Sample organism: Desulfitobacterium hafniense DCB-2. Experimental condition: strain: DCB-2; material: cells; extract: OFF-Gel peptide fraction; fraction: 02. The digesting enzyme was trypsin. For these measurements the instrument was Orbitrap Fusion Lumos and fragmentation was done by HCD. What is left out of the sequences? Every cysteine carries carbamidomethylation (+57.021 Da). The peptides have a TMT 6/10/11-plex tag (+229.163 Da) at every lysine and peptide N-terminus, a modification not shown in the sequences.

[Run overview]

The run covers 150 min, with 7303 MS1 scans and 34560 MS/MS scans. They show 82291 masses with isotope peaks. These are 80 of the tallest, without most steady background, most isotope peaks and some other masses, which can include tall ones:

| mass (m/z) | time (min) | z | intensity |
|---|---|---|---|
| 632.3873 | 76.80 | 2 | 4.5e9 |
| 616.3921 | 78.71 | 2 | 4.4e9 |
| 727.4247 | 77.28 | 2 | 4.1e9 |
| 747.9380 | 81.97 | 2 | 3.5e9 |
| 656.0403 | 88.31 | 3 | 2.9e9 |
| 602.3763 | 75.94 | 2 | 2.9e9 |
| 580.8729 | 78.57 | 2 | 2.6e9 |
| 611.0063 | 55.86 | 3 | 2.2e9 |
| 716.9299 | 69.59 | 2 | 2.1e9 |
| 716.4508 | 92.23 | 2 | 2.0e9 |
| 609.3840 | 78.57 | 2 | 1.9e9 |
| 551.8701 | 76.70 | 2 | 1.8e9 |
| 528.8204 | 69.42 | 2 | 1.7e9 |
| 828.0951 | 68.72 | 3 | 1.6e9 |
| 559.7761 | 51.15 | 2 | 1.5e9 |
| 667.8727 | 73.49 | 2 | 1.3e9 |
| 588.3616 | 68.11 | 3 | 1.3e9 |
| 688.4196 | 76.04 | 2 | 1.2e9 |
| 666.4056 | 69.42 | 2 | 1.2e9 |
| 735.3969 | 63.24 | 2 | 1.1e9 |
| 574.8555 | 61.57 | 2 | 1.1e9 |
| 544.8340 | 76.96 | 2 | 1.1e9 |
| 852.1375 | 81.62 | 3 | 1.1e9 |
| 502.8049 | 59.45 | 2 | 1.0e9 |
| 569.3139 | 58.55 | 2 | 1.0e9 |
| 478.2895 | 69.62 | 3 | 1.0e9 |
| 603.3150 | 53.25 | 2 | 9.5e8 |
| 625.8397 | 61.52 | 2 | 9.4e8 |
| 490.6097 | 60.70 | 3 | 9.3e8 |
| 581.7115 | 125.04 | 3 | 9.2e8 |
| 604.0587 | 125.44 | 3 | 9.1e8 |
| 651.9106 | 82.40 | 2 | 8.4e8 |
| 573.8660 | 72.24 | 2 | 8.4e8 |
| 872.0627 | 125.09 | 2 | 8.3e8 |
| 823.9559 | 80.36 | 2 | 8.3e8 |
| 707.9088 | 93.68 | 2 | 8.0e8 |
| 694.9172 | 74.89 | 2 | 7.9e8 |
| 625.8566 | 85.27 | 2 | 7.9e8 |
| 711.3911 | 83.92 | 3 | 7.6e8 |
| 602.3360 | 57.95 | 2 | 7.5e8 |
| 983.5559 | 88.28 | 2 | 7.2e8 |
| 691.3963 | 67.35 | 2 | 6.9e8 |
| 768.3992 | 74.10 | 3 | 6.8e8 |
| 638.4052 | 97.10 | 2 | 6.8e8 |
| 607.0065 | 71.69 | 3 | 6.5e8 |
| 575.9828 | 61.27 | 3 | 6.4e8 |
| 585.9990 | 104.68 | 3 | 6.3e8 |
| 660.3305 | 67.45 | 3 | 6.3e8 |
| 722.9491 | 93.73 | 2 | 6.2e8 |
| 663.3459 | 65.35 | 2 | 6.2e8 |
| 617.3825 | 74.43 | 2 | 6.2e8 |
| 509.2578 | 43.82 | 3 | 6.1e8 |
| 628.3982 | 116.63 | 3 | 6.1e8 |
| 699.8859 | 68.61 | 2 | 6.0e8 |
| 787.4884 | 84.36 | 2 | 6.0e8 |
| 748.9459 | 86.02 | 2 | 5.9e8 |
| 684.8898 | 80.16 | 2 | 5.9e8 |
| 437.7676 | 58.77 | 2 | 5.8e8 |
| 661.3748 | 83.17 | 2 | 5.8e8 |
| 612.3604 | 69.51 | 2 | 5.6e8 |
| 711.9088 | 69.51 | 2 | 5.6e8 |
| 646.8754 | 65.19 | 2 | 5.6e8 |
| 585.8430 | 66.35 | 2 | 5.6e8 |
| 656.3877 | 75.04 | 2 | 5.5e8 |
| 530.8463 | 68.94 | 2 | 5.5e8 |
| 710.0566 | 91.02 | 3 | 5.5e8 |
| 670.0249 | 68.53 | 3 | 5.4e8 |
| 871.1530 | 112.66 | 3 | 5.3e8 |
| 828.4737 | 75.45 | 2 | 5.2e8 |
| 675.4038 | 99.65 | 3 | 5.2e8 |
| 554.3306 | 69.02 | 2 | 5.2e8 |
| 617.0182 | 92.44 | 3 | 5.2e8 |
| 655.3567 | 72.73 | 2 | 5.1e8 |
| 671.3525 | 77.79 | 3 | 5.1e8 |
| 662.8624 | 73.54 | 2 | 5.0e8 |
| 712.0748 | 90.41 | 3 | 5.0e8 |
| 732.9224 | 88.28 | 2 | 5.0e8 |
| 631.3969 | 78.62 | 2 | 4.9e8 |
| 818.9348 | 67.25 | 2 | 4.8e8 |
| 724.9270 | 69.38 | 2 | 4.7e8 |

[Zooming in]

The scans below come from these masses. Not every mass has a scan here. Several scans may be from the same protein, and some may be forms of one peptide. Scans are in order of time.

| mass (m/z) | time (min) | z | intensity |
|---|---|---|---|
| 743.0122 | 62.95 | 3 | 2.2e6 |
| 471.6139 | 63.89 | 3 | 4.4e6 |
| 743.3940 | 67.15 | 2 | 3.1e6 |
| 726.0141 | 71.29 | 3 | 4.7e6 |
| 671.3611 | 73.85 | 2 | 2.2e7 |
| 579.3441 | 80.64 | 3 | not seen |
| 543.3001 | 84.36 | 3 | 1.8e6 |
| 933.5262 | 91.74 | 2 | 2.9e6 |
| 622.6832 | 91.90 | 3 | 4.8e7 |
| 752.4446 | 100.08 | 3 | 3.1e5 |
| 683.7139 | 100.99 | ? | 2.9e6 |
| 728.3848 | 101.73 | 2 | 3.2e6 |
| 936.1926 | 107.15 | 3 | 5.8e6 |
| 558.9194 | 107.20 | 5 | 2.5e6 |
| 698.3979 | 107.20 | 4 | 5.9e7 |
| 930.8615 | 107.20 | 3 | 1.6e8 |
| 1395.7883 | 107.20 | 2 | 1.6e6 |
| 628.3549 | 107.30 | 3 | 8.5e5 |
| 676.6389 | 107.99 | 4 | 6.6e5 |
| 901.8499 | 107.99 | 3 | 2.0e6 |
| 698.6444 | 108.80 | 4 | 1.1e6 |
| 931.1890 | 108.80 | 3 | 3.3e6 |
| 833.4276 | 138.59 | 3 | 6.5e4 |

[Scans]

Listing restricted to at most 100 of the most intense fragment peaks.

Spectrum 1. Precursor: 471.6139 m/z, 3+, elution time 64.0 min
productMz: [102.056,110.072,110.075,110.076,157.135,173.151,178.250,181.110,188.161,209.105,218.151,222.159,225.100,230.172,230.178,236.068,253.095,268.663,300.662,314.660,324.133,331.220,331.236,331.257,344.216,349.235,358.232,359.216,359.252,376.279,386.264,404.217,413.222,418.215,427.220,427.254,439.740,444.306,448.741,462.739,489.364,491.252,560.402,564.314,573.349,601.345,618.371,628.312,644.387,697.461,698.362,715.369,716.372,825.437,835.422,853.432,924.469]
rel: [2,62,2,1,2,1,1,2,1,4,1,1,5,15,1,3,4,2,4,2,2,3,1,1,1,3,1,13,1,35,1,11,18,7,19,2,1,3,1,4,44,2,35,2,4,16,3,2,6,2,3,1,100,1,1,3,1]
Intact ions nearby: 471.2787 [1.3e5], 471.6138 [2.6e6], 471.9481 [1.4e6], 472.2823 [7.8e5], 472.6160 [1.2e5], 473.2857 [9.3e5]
Ion assignments:
102.056  immonium E
110.072  immonium H
181.110  internal HA-CO
209.105  internal HA
225.100  internal DH-CO
230.172  tag ion
253.095  internal DH
324.133  internal DHA
331.220  a1
349.235  y4++
359.216  b1
359.252  y1-NH3
376.279  y1
418.215  b5-H2O++
427.220  b5++
444.306  a2
462.739  b6++
489.364  y2
560.402  y3
573.349  a3
601.345  b3
697.461  y4
698.362  b4-H2O
716.372  b4
825.437  a5
835.422  b5-H2O
853.432  b5
924.469  b6
Leading candidate: ELEDHAIK
Conf.: 99%
From: Sulfatase (Dhaf_3211, B8G1H8)

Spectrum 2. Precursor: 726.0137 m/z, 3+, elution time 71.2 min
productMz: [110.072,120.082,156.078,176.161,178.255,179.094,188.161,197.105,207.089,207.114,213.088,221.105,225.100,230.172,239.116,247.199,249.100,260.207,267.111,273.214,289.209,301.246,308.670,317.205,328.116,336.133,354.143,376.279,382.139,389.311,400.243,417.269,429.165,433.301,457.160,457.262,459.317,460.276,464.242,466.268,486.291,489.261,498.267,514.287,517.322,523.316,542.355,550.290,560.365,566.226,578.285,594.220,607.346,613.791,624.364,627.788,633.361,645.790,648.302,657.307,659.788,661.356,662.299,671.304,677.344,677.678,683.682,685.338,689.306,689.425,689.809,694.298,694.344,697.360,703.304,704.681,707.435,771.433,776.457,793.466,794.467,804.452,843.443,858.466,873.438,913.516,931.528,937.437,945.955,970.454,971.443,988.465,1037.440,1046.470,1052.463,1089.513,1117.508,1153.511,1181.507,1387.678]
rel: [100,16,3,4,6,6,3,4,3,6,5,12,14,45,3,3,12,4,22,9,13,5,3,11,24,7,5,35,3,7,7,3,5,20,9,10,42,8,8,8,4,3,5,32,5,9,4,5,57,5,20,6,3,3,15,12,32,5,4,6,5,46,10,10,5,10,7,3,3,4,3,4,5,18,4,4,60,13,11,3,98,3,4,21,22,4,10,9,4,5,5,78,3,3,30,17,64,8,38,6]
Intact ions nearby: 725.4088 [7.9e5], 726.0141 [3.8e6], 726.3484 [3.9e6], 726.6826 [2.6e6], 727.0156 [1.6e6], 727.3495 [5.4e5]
Ion assignments:
110.072  immonium H
120.082  immonium F
230.172  tag ion
289.209  a1
317.205  b1
328.116  internal PDD
336.133  internal EHS-H2O
354.143  internal EHS
376.279  y1
382.139  internal DEH
400.243  b2-CH4SO
457.160  internal PDDE
459.317  y2-CH4SO
464.242  b2
466.268  y6-CH4SO++
489.261  y6-H2O++
498.267  y6++
514.287  b3-CH4SO
523.316  y2
550.290  a3
560.365  y3-CH4SO
578.285  b3
594.220  internal PDDEH
624.364  y3
659.788  b9++
661.356  b4-CH4SO
694.298  b10-H2O++
703.304  b10++
704.681  precursor-CH4SO+++
707.435  y4-CH4SO
771.433  y4
794.467  y5-CH4SO
858.466  y5
873.438  b6-CH4SO
931.528  y6-CH4SO
937.437  b6
988.465  b7-CH4SO
1052.463  b7
1117.508  b8-CH4SO
1153.511  a8
1181.507  b8
1387.678  y10-CH4SO
Leading candidate: SM(+15.99)NFPDDEHSFTM(+15.99)K
Conf.: 99%
From: 3-methyl-2-oxobutanoate hydroxymethyltransferase (panB, B8G1S3)

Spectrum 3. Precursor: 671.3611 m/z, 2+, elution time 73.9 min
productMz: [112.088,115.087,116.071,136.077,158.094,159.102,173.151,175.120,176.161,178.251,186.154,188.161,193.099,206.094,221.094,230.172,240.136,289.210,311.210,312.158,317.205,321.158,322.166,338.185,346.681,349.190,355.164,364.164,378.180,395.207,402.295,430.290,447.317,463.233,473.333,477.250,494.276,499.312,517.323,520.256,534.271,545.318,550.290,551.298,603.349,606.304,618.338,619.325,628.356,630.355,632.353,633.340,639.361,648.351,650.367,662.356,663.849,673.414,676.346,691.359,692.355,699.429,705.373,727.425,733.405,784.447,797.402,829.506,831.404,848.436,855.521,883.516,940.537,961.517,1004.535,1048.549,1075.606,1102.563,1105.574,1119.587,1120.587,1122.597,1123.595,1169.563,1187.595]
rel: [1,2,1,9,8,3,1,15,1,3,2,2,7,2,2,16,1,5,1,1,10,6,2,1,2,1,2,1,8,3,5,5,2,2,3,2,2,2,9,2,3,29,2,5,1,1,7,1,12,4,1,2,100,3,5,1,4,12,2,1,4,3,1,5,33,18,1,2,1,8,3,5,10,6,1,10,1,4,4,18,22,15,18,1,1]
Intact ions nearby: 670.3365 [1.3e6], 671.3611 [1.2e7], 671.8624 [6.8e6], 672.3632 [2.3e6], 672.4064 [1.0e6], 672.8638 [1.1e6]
Ion assignments:
112.088  immonium R-NH3
136.077  immonium Y
158.094  y1-NH3
175.120  y1
230.172  tag ion
289.210  a1
317.205  b1
321.158  y2-NH3
338.185  y2
378.180  y3-NH3
395.207  y3
402.295  a2
430.290  b2
477.250  y4-NH3
494.276  y4
517.323  a3
534.271  y5-NH3
545.318  b3
551.298  y5
628.356  b4-CH4SO
633.340  y6-NH3
639.361  precursor-CH4SO++
650.367  y6
662.356  precursor-H2O++
692.355  b4
727.425  b5-CH4SO
733.405  y7-CH4SO
784.447  b6-CH4SO
797.402  y7
848.436  y8-CH4SO
883.516  b7-CH4SO
940.537  b8-CH4SO
961.517  y9-CH4SO
1004.535  b8
Leading candidate: SLDM(+15.99)VGVGYR
Conf.: 99%
From: Large ribosomal subunit protein uL6 (rplF, B8G1Y1)

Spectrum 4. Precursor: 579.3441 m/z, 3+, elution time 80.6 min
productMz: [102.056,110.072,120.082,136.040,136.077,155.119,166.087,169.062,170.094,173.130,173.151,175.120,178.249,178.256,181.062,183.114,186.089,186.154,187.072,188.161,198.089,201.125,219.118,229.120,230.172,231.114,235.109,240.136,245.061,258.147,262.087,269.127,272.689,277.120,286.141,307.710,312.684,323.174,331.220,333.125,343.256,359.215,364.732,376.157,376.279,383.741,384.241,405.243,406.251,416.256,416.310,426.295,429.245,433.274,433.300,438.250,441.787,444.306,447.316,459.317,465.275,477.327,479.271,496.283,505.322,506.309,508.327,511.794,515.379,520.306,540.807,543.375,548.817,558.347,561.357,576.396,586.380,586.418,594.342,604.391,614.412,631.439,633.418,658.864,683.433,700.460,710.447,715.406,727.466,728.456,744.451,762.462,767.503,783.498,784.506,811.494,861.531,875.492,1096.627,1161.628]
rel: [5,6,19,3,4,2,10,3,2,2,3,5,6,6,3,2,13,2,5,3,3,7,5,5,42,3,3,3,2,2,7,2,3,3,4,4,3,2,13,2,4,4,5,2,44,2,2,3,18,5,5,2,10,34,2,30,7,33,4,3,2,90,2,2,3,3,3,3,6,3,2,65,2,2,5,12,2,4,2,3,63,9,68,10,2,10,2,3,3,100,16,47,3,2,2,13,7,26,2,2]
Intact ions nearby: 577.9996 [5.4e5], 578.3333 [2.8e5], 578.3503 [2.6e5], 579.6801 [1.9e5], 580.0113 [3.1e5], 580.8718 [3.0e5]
Ion assignments:
102.056  immonium E
169.062  internal EG-H2O
173.130  internal VT-CO
183.114  internal VT-H2O
186.089  internal AN
187.072  internal EG
201.125  internal VT
229.120  internal VE
230.172  tag ion
240.136  internal GVT-H2O
258.147  internal GVT
262.087  internal NM(+15.99)
286.141  internal VEG
331.220  b1
333.125  internal ANM(+15.99)
376.157  internal M(+15.99)VE
376.279  y1
416.310  a2
426.295  b2-H2O
444.306  b2
459.317  y2-H2O
477.327  y2
515.379  a3
543.375  b3
576.396  y3
586.418  a4
614.412  b4
633.418  y4
700.460  a5
710.447  b5-H2O
728.456  b5
744.451  y5-H2O
762.462  y5
811.494  b6-CH4SO
861.531  y6
875.492  b6
1096.627  b9-CH4SO
Leading candidate: TLVANM(+15.99)VEGVTK
Conf.: 99%
From: Large ribosomal subunit protein uL6 (rplF, B8G1Y1)

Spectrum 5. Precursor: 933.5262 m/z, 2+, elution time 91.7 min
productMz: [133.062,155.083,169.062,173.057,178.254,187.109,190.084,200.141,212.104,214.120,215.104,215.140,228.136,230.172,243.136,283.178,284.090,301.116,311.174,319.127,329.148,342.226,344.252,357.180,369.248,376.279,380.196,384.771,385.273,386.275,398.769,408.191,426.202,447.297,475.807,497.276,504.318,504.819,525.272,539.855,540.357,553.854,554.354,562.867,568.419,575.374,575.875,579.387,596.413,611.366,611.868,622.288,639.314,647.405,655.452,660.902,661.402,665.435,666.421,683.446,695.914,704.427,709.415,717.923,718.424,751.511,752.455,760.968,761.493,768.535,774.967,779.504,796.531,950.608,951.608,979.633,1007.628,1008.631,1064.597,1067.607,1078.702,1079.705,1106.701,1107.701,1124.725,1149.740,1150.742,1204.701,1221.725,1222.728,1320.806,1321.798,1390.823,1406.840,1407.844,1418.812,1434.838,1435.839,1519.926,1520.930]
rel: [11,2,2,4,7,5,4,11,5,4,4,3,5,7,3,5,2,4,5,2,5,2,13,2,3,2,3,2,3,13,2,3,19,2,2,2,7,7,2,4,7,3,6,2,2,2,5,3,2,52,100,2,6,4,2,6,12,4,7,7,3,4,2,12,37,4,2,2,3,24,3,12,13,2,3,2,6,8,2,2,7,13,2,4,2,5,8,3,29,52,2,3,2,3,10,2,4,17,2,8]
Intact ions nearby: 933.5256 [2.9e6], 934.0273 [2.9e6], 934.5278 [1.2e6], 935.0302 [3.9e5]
Ion assignments:
133.062  y1
173.057  y2-NH3
190.084  y2
212.104  internal PGG
214.120  internal GGV
230.172  tag ion
301.116  y3-H2O
311.174  internal PGGV
319.127  y3
329.148  internal DVN
357.180  internal NIE
386.275  b1
426.202  internal PGGVD
504.318  b8++
504.819  b8++ isotope
525.272  internal PGGVDV
553.854  b9++
568.419  a3
579.387  b3-NH3
596.413  b3
611.366  b10++
655.452  a4
660.902  b11++
665.435  b4-H2O
666.421  b4-NH3
683.446  b4
709.415  b12-NH3++
717.923  b12++
768.535  a5
779.504  b5-NH3
796.531  b5
950.608  b7
979.633  a8
1007.628  b8
1078.702  a9
1106.701  b9
1204.701  b10-NH3
1221.725  b10
1320.806  b11
1321.798  b11 isotope
1406.840  a12
1434.838  b12
Leading candidate: RPISIPGGVDVNIEGN
Conf.: 99%
From: Large ribosomal subunit protein uL6 (rplF, B8G1Y1)

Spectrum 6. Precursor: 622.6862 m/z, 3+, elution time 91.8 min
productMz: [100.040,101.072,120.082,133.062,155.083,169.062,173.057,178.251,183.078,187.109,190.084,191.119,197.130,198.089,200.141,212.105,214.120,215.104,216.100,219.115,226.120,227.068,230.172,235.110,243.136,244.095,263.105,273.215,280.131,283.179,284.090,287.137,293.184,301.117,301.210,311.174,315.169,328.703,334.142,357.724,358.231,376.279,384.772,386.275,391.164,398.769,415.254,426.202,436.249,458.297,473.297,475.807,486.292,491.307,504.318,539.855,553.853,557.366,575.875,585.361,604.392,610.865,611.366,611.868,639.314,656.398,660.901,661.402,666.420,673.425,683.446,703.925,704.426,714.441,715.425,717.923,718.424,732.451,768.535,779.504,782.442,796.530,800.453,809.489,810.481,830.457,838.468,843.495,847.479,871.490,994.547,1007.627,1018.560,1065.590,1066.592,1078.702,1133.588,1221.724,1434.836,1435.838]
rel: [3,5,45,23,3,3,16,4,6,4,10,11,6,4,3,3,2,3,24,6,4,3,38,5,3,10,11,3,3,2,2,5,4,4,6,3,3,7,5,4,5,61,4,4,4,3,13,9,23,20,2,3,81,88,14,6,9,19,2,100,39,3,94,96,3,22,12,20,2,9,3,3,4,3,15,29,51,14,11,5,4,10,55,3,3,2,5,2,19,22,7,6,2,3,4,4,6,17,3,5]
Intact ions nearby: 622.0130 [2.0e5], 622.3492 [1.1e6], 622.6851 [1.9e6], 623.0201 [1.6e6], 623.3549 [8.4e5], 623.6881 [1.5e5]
The same neutral mass as scan 5, in a different charge state and at about the same time. Recurring here: that scan's b9++, b10, b10++, b11++, b12, b12++, y1 and y2.
Ion assignments:
133.062  y1
173.057  y2-NH3
190.084  y2
230.172  tag ion
301.117  y3-H2O
386.275  b1
398.769  b5++
475.807  b7++
504.318  b8++
553.853  b9++
611.366  b10++
611.868  b10++ isotope
660.901  b11++
661.402  b11++ isotope
666.420  b4-NH3
683.446  b4
717.923  b12++
768.535  a5
779.504  b5-NH3
796.530  b5
1007.627  b8
1221.724  b10
1434.836  b12
Leading candidate: RPISIPGGVDVNIEGN
Conf.: 99%
From: Large ribosomal subunit protein uL6 (rplF, B8G1Y1)

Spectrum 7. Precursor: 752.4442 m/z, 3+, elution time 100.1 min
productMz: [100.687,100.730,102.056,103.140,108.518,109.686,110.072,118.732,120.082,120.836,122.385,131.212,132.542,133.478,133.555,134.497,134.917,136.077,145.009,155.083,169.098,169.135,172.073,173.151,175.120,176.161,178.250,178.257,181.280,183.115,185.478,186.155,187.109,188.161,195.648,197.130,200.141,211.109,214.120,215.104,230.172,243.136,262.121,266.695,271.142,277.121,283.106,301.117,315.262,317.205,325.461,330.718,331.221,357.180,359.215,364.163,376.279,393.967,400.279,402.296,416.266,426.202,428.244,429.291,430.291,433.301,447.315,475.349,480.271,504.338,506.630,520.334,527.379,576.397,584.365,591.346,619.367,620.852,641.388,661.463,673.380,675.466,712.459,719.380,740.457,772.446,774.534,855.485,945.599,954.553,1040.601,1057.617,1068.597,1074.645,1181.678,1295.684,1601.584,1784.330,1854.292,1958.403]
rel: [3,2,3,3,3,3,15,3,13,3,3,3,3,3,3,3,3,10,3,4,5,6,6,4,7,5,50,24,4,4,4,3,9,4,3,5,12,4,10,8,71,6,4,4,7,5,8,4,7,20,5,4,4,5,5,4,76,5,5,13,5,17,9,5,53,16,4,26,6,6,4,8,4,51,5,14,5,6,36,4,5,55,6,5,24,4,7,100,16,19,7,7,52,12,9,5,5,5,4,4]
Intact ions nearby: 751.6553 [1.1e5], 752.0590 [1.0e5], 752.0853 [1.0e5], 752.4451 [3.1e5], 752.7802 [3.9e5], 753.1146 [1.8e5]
Ion assignments:
102.056  immonium E
155.083  internal PG
172.073  internal GN
187.109  internal VD-CO
214.120  internal VN
215.104  internal VD
230.172  tag ion
243.136  internal IE
271.142  internal GNV
283.106  internal EGN-H2O
301.117  internal EGN
317.205  b1
357.180  internal NIE
376.279  y1
402.296  a2
426.202  internal PGGVD
430.291  b2
475.349  y2
576.397  y3
584.365  b4
641.388  b5
675.466  y4
712.459  a6
740.457  b6
774.534  y5
855.485  b7
945.599  y7
954.553  b8
1040.601  a9
1057.617  y8-NH3
1068.597  b9
1074.645  y8
1181.678  b10
Leading candidate: SIPGGVDVNIEGNVVTVK
Conf.: 99%
From: Large ribosomal subunit protein uL6 (rplF, B8G1Y1)

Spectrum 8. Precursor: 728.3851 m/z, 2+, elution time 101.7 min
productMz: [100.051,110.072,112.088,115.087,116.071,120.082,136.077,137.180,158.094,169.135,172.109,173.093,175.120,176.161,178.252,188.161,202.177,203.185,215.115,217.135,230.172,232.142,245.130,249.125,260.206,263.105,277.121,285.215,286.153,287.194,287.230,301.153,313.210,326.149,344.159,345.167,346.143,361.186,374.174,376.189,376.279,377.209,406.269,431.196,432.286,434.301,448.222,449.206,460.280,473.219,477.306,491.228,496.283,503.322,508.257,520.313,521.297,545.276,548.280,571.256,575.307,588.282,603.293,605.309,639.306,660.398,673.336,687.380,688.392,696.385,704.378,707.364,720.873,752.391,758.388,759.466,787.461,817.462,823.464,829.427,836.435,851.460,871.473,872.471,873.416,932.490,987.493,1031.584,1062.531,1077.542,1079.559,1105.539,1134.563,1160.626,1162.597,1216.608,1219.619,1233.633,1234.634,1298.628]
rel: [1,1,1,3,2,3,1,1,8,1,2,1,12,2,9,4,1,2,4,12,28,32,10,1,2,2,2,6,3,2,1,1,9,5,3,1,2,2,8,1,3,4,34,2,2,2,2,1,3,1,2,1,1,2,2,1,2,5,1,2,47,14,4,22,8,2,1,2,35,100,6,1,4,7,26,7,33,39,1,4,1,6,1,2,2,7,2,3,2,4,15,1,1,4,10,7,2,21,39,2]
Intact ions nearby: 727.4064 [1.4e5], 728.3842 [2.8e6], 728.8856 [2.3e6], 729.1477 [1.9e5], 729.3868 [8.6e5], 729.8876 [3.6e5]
Ion assignments:
112.088  immonium R-NH3
120.082  immonium F
158.094  y1-NH3
175.120  y1
215.115  y2-NH3
230.172  tag ion
232.142  y2
344.159  y3-NH3
361.186  y3
374.174  internal PFE
376.189  internal FDL
377.209  b1
431.196  internal PFEG
460.280  b2-CH4SO
491.228  y4-NH3
496.283  a2
508.257  y4
575.307  b3-CH4SO
588.282  y5-NH3
605.309  y5
639.306  b3
688.392  b4-CH4SO
696.385  precursor-CH4SO++
704.378  y6
752.391  b4
787.461  b5-CH4SO
817.462  y7
823.464  a5
851.460  b5
932.490  y8
1031.584  b7-CH4SO
1062.531  y9-NH3
1079.559  y9
1160.626  b8-CH4SO
Leading candidate: M(+15.99)FDLVPFEGR
Conf.: 99%
From: Heat shock protein Hsp20 (Dhaf_1695, B8FPS7)

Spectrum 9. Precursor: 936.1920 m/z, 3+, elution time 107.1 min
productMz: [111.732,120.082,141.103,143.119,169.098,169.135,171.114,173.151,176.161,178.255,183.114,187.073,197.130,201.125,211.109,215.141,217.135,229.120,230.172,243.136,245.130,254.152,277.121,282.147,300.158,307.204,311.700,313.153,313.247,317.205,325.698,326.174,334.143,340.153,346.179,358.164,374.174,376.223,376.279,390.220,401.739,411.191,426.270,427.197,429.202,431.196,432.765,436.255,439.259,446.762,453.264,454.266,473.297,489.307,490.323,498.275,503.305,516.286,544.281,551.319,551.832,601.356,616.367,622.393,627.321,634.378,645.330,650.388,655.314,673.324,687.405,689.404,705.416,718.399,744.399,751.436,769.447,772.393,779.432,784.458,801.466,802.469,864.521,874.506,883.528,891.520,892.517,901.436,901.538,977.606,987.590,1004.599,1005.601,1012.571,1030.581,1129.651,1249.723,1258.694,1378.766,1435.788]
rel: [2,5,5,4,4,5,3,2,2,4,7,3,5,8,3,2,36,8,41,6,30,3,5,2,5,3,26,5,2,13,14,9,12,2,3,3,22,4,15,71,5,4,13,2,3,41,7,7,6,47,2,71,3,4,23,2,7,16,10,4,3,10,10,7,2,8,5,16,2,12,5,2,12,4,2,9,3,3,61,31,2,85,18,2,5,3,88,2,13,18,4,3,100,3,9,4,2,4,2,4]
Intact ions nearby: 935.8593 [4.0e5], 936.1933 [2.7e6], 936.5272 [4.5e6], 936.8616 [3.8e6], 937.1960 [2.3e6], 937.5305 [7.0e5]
Ion assignments: -
Leading candidate: none found

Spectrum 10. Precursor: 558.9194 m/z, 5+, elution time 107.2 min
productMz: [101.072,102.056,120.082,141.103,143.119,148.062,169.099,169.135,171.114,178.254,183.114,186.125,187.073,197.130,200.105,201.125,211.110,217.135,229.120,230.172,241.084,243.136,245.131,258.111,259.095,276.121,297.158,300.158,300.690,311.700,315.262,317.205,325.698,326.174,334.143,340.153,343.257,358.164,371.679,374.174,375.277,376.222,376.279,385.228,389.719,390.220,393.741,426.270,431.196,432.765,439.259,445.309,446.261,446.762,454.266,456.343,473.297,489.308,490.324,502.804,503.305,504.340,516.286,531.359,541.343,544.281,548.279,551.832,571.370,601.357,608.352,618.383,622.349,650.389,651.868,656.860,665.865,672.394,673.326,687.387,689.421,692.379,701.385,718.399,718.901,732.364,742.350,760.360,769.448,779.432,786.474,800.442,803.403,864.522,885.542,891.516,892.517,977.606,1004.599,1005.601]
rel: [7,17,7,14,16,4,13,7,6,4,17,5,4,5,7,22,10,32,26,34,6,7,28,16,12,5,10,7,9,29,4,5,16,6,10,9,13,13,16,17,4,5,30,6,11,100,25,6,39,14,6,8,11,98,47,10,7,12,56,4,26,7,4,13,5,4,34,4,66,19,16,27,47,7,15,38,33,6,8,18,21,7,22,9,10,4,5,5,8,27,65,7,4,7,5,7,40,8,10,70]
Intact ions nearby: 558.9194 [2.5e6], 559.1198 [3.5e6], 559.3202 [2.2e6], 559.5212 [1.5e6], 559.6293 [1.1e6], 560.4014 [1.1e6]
Ion assignments:
101.072  immonium Q
102.056  immonium E
120.082  immonium F
141.103  internal PA-CO
143.119  internal GI-CO
169.099  internal PA
169.135  internal PV-CO
171.114  internal GI
187.073  internal EG
197.130  internal PV
200.105  internal AQ
201.125  internal VE-CO
211.110  internal VE-H2O
217.135  internal PF-CO
229.120  internal VE
230.172  tag ion
243.136  internal EL
245.131  internal PF
297.158  internal PAQ
300.158  internal EGI
317.205  b1
325.698  b4++
326.174  internal PVE
334.143  internal FEG
340.153  internal EVE-H2O
358.164  internal EVE
374.174  internal PFE
376.279  y1
385.228  y5-NH3++
390.220  b5++
393.741  y5++
426.270  a2
431.196  internal PFEG
439.259  internal PVEL
446.762  b6++
454.266  b2
473.297  y2-NH3
490.324  y2
503.305  b7++
544.281  internal PFEGI
551.832  b8++
601.357  y3-NH3
618.383  y3
650.389  b4
672.394  y4-NH3
673.326  internal PFEGIE
689.421  y4
718.399  b11++
718.901  b11++ isotope
769.448  y5-NH3
779.432  b5
786.474  y5
864.522  a6
885.542  y6
892.517  b6
977.606  a7
1005.601  b7
Leading candidate: SHPVELIPFEGIEVEVPAQNK
Conf.: 99%
From: Large ribosomal subunit protein uL6 (rplF, B8G1Y1)

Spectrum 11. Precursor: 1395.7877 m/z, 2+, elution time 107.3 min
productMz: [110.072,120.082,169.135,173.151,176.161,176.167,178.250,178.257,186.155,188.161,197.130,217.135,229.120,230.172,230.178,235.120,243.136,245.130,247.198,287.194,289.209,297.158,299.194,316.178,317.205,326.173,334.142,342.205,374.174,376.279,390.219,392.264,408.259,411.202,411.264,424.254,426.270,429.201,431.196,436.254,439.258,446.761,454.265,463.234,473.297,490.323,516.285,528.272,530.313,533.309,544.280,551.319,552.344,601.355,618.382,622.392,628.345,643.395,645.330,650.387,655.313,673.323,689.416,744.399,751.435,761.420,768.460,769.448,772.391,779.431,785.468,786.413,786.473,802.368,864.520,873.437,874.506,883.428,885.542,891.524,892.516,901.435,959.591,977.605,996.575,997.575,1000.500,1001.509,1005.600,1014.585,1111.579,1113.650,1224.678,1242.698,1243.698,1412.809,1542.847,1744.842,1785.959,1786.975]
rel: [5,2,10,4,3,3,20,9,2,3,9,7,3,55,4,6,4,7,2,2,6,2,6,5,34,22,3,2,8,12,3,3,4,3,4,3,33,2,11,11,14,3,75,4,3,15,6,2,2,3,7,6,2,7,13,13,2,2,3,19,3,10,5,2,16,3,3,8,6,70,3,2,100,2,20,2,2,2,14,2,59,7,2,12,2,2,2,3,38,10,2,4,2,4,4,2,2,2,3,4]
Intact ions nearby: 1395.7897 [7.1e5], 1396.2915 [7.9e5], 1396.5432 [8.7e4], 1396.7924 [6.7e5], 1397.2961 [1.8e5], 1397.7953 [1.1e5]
The same neutral mass as scan 10, at another charge and at about the same time. The peaks in common include that scan's b6, b7, y1, y2, y3, y4, y5 and y6.
Ion assignments:
110.072  immonium H
120.082  immonium F
169.135  internal PV-CO
197.130  internal PV
217.135  internal PF-CO
229.120  internal VE
230.172  tag ion
235.120  internal HP
243.136  internal EL
245.130  internal PF
289.209  a1
297.158  internal PAQ
317.205  b1
326.173  internal PVE
334.142  internal FEG
342.205  internal VEL
374.174  internal PFE
376.279  y1
411.202  internal PAQN
426.270  a2
429.201  internal EGIE
431.196  internal PFEG
436.254  b2-H2O
439.258  internal PVEL
454.265  b2
463.234  internal HPVE
473.297  y2-NH3
490.323  y2
533.309  b3-H2O
544.280  internal PFEGI
551.319  b3
552.344  internal PVELI
601.355  y3-NH3
618.382  y3
622.392  a4
650.387  b4
673.323  internal PFEGIE
689.416  y4
751.435  a5
761.420  b5-H2O
769.448  y5-NH3
779.431  b5
786.473  y5
864.520  a6
874.506  b6-H2O
885.542  y6
892.516  b6
977.605  a7
996.575  y7-H2O
997.575  y16-H2O++
1005.600  b7
1014.585  y7
1113.650  y8
1224.678  y9-H2O
1242.698  y9
1243.698  y9 isotope
1412.809  y11
1785.959  y14
1786.975  y14 isotope
Leading candidate: SHPVELIPFEGIEVEVPAQNK
Conf.: 99%
From: Large ribosomal subunit protein uL6 (rplF, B8G1Y1)

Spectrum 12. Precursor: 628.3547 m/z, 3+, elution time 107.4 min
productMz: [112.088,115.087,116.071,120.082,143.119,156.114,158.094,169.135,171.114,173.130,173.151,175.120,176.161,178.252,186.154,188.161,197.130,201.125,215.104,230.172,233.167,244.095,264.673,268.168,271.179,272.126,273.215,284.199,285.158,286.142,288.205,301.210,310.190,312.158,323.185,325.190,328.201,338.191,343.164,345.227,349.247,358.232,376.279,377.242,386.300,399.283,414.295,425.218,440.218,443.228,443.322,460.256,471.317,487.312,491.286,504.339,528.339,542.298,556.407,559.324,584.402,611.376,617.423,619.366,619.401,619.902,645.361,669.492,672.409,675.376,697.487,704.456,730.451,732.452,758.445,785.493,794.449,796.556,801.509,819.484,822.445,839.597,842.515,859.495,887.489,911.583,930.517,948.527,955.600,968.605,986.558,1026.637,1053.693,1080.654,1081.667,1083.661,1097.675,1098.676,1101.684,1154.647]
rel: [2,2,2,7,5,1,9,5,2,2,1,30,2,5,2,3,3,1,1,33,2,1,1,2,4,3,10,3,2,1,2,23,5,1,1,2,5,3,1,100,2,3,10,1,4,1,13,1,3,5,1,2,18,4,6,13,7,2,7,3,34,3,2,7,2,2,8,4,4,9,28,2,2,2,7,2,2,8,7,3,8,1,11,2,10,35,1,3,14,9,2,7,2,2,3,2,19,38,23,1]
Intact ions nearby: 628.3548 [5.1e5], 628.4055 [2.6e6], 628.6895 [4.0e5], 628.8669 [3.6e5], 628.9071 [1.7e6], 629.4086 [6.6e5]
Ion assignments:
120.082  immonium F
230.172  tag ion
310.190  y3++
358.232  b1
376.279  y1
443.322  a2
471.317  b2
487.312  y2-NH3
504.339  y2
528.339  b3
611.376  b4-CH4SO
619.366  y3
675.376  b4
732.452  y4
758.445  b5-CH4SO
794.449  a5
819.484  y5
822.445  b5
930.517  y6-H2O
948.527  y6
Leading candidate: QIGM(+15.99)FIESLDQK
Conf.: 90%
From: Sulfatase (Dhaf_3211, B8G1H8)
Another precursor seems to contribute: ALGLIVDGLR/2 at m/z 628.41, with y1 175.120, y2 288.205, y3 345.227, b2 414.295, y4 460.256, y5 559.324, b4 584.402, y6 672.409, b5 697.487, y7 785.493, b6 796.556, y8 842.515, b7 911.583, y9 955.600, b8 968.605

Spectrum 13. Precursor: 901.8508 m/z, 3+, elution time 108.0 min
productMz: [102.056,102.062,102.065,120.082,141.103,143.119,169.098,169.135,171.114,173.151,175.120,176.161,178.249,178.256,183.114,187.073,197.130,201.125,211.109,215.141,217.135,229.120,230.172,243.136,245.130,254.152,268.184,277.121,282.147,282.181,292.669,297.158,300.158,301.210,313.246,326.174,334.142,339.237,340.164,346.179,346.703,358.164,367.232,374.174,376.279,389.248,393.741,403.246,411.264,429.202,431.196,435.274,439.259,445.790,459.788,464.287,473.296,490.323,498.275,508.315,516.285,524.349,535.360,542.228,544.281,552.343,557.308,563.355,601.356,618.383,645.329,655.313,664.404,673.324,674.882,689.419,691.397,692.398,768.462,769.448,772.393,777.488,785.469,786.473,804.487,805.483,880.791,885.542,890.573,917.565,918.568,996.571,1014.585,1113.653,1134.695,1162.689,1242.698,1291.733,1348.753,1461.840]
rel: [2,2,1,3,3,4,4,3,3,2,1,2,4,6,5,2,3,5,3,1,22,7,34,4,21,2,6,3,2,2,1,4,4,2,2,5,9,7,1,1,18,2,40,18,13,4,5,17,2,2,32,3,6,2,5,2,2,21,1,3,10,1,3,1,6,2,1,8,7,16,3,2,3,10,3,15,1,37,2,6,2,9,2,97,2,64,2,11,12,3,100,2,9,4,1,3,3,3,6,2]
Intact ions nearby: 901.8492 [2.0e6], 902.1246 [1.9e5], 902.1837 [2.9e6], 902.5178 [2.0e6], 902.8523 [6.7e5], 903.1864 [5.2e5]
Compared with scan 10, the neutral mass is about 87.03 Da lighter. Shared peaks include scan 10's y1, y2, y3, y4, y5, y5++ and y6. Moved by the same mass, divided by the ion's charge: scan 10's b2 to 367.232 (b1 here), b4 to 563.355 (b3 here), b4++ to 282.181 (b3++ here), b5 to 692.398 (b4 here), b5++ to 346.703 (b4++ here).
Ion assignments:
102.056  immonium E
120.082  immonium F
141.103  internal PA-CO
143.119  internal GI-CO
169.098  internal PA
169.135  internal PV-CO
171.114  internal GI
187.073  internal EG
197.130  internal PV
201.125  internal VE-CO
211.109  internal VE-H2O
215.141  internal EL-CO
217.135  internal PF-CO
229.120  internal VE
230.172  tag ion
243.136  internal EL
245.130  internal PF
277.121  internal FE
282.147  internal EGI-H2O
282.181  b3++
297.158  internal PAQ
300.158  internal EGI
326.174  internal PVE
334.142  internal FEG
339.237  a1
346.703  b4++
358.164  internal EVE
367.232  b1
374.174  internal PFE
376.279  y1
393.741  y5++
403.246  b5++
429.202  internal EGIE
431.196  internal PFEG
439.259  internal PVEL
459.788  b6++
464.287  b2
473.296  y2-NH3
490.323  y2
508.315  b7++
535.360  a3
544.281  internal PFEGI
552.343  internal PVELI
563.355  b3
601.356  y3-NH3
618.383  y3
664.404  a4
673.324  internal PFEGIE
674.882  b10++
689.419  y4
692.398  b4
769.448  y5-NH3
777.488  a5
786.473  y5
805.483  b5
885.542  y6
890.573  a6
918.568  b6
996.571  y7-H2O
1014.585  y7
1113.653  y8
1134.695  a8
1162.689  b8
1242.698  y9
1291.733  b9
1348.753  b10
1461.840  b11
Leading candidate: HPVELIPFEGIEVEVPAQNK
Conf.: 99%
From: Large ribosomal subunit protein uL6 (rplF, B8G1Y1)

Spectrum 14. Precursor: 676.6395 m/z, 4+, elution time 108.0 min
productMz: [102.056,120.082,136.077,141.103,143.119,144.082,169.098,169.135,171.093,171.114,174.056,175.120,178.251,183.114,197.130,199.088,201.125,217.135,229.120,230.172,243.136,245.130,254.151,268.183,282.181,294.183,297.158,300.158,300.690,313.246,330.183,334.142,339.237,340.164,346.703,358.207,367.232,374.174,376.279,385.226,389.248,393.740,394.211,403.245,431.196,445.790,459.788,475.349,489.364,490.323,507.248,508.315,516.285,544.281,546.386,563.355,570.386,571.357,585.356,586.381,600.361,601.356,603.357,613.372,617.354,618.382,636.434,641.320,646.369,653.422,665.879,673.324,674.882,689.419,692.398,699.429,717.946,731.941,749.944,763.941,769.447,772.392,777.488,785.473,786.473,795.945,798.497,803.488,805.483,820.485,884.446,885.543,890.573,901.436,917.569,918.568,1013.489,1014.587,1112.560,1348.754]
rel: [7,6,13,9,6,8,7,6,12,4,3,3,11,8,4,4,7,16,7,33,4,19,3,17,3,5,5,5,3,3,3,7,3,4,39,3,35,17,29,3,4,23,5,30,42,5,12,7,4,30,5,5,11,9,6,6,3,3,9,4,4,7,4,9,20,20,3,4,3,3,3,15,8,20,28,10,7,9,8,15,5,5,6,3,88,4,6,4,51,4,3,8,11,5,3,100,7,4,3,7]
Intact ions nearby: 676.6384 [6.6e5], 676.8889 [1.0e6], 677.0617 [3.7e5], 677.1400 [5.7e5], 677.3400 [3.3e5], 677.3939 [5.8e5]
Same neutral mass as scan 13, in a different charge state and at about the same time. Recurring here: scan 13's y1, y2, y3, y4, y5, y5++, y6 and y7.
Ion assignments:
102.056  immonium E
120.082  immonium F
141.103  internal PA-CO
143.119  internal GI-CO
169.098  internal PA
169.135  internal PV-CO
171.114  internal GI
197.130  internal PV
201.125  internal VE-CO
217.135  internal PF-CO
229.120  internal VE
230.172  tag ion
243.136  internal EL
245.130  internal PF
282.181  b3++
297.158  internal PAQ
300.158  internal EGI
334.142  internal FEG
339.237  a1
346.703  b4++
367.232  b1
374.174  internal PFE
376.279  y1
385.226  y5-NH3++
393.740  y5++
403.245  b5++
431.196  internal PFEG
459.788  b6++
490.323  y2
508.315  b7++
544.281  internal PFEGI
563.355  b3
601.356  y3-NH3
618.382  y3
646.369  b9++
665.879  b10-H2O++
673.324  internal PFEGIE
674.882  b10++
689.419  y4
692.398  b4
769.447  y5-NH3
777.488  a5
786.473  y5
795.945  b12++
805.483  b5
885.543  y6
890.573  a6
918.568  b6
1014.587  y7
1348.754  b10
Leading candidate: HPVELIPFEGIEVEVPAQNK
Conf.: 99%
From: Large ribosomal subunit protein uL6 (rplF, B8G1Y1)

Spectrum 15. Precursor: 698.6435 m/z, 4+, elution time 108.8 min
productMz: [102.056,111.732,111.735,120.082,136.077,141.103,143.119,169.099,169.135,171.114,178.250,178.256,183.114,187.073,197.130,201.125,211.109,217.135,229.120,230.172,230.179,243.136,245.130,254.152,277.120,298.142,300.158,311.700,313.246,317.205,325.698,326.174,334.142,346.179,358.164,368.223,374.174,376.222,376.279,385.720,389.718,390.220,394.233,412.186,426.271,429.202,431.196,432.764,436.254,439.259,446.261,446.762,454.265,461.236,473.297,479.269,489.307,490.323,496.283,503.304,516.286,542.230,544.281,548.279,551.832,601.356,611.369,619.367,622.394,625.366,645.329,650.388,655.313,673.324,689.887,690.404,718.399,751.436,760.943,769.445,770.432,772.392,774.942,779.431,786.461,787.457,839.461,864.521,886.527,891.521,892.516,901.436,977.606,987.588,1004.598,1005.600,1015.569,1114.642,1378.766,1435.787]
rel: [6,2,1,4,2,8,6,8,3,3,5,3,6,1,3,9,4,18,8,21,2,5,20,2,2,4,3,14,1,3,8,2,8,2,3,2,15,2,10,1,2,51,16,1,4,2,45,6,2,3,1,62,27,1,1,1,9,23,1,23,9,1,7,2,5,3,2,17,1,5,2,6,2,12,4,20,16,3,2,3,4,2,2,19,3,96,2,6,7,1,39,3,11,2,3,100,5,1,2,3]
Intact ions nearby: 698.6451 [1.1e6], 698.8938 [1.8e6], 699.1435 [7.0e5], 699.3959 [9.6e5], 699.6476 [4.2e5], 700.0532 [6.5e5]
Compared with scan 11, the neutral mass is about 0.98 Da heavier. Shared peaks include scan 11's b1, b2, b4, b5, b6, b7, y1 and y2. Shifted by that mass: scan 11's y3 to 619.367, y4 to 690.404, y5 to 787.457, y6 to 886.527, y7 to 1015.569.
Ion assignments:
102.056  immonium E
120.082  immonium F
141.103  internal PA-CO
143.119  internal GI-CO
169.099  internal PA
169.135  internal PV-CO
171.114  internal GI
187.073  internal EG
197.130  internal PV
201.125  internal VE-CO
211.109  internal VE-H2O
217.135  internal PF-CO
229.120  internal VE
230.172  tag ion
243.136  internal EL
245.130  internal PF
277.120  internal FE
298.142  internal PAQ(+0.98)
300.158  internal EGI
317.205  b1
325.698  b4++
326.174  internal PVE
334.142  internal FEG
358.164  internal EVE
374.174  internal PFE
376.279  y1
385.720  y5-NH3++
390.220  b5++
394.233  y5++
412.186  internal PAQ(+0.98)N
426.271  a2
429.202  internal EGIE
431.196  internal PFEG
436.254  b2-H2O
439.259  internal PVEL
446.762  b6++
454.265  b2
473.297  y2-NH3
490.323  y2
503.304  b7++
544.281  internal PFEGI
551.832  b8++
601.356  y3-H2O
619.367  y3
622.394  a4
625.366  b9++
650.388  b4
673.324  internal PFEGIE
689.887  b10++
690.404  y4
718.399  b11++
751.436  a5
770.432  y5-NH3
774.942  b12++
779.431  b5
787.457  y5
839.461  b13++
864.521  a6
886.527  y6
892.516  b6
977.606  a7
987.588  b7-H2O
1005.600  b7
1015.569  y7
1114.642  y8
1378.766  b10
1435.787  b11
Leading candidate: SHPVELIPFEGIEVEVPAQ(+0.98)NK
Conf.: 99%
From: Large ribosomal subunit protein uL6 (rplF, B8G1Y1)

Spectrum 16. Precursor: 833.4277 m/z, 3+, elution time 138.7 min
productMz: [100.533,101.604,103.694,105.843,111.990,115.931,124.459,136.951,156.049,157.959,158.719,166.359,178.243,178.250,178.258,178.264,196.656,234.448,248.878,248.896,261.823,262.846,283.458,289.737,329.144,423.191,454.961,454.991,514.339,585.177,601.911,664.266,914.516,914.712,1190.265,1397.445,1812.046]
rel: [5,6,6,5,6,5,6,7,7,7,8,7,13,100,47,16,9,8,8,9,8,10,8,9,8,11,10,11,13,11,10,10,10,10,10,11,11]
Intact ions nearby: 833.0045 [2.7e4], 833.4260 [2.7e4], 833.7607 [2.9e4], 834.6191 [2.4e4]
Ion assignments: -
Leading candidate: unidentified

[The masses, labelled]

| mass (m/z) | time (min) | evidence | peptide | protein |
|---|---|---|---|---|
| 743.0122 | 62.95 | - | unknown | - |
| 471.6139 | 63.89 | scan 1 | ELEDHAIK | Sulfatase (B8G1H8) |
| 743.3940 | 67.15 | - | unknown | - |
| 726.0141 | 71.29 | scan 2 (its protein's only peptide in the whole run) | SM(+15.99)NFPDDEHSFTM(+15.99)K | panB (rests on one peptide) |
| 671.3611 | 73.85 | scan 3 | SLDM(+15.99)VGVGYR | rplF |
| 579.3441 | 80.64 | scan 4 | TLVANM(+15.99)VEGVTK | rplF |
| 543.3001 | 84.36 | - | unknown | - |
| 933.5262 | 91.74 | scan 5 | RPISIPGGVDVNIEGN | rplF |
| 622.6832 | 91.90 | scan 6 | RPISIPGGVDVNIEGN | rplF |
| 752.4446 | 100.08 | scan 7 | SIPGGVDVNIEGNVVTVK | rplF |
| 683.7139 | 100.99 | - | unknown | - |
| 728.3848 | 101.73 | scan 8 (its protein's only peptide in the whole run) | M(+15.99)FDLVPFEGR | Heat shock protein Hsp20 (B8FPS7) (rests on one peptide) |
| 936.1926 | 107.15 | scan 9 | unknown | - |
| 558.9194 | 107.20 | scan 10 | SHPVELIPFEGIEVEVPAQNK | rplF |
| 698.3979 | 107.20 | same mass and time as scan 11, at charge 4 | SHPVELIPFEGIEVEVPAQNK | rplF |
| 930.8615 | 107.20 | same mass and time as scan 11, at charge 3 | SHPVELIPFEGIEVEVPAQNK | rplF |
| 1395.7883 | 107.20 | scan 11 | SHPVELIPFEGIEVEVPAQNK | rplF |
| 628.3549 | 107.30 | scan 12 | QIGM(+15.99)FIESLDQK | Sulfatase (B8G1H8) |
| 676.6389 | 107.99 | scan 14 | HPVELIPFEGIEVEVPAQNK | rplF |
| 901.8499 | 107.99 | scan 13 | HPVELIPFEGIEVEVPAQNK | rplF |
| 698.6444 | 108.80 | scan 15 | SHPVELIPFEGIEVEVPAQ(+0.98)NK | rplF |
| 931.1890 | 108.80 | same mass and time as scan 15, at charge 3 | SHPVELIPFEGIEVEVPAQ(+0.98)NK | rplF |
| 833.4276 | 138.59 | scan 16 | unknown | - |

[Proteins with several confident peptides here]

- Scans 1 and 12: 2 peptides of Sulfatase (Dhaf_3211, B8G1H8). These scans cover residues 465-476 and 586-593 of its 612 residues.
- Scans 3, 4, 5, 6, 7, 10, 11, 13, 14 and 15: 6 peptides of Large ribosomal subunit protein uL6 (rplF, B8G1Y1). These scans cover residues 7-27, 70-81, 86-95 and 110-130 of its 184 residues.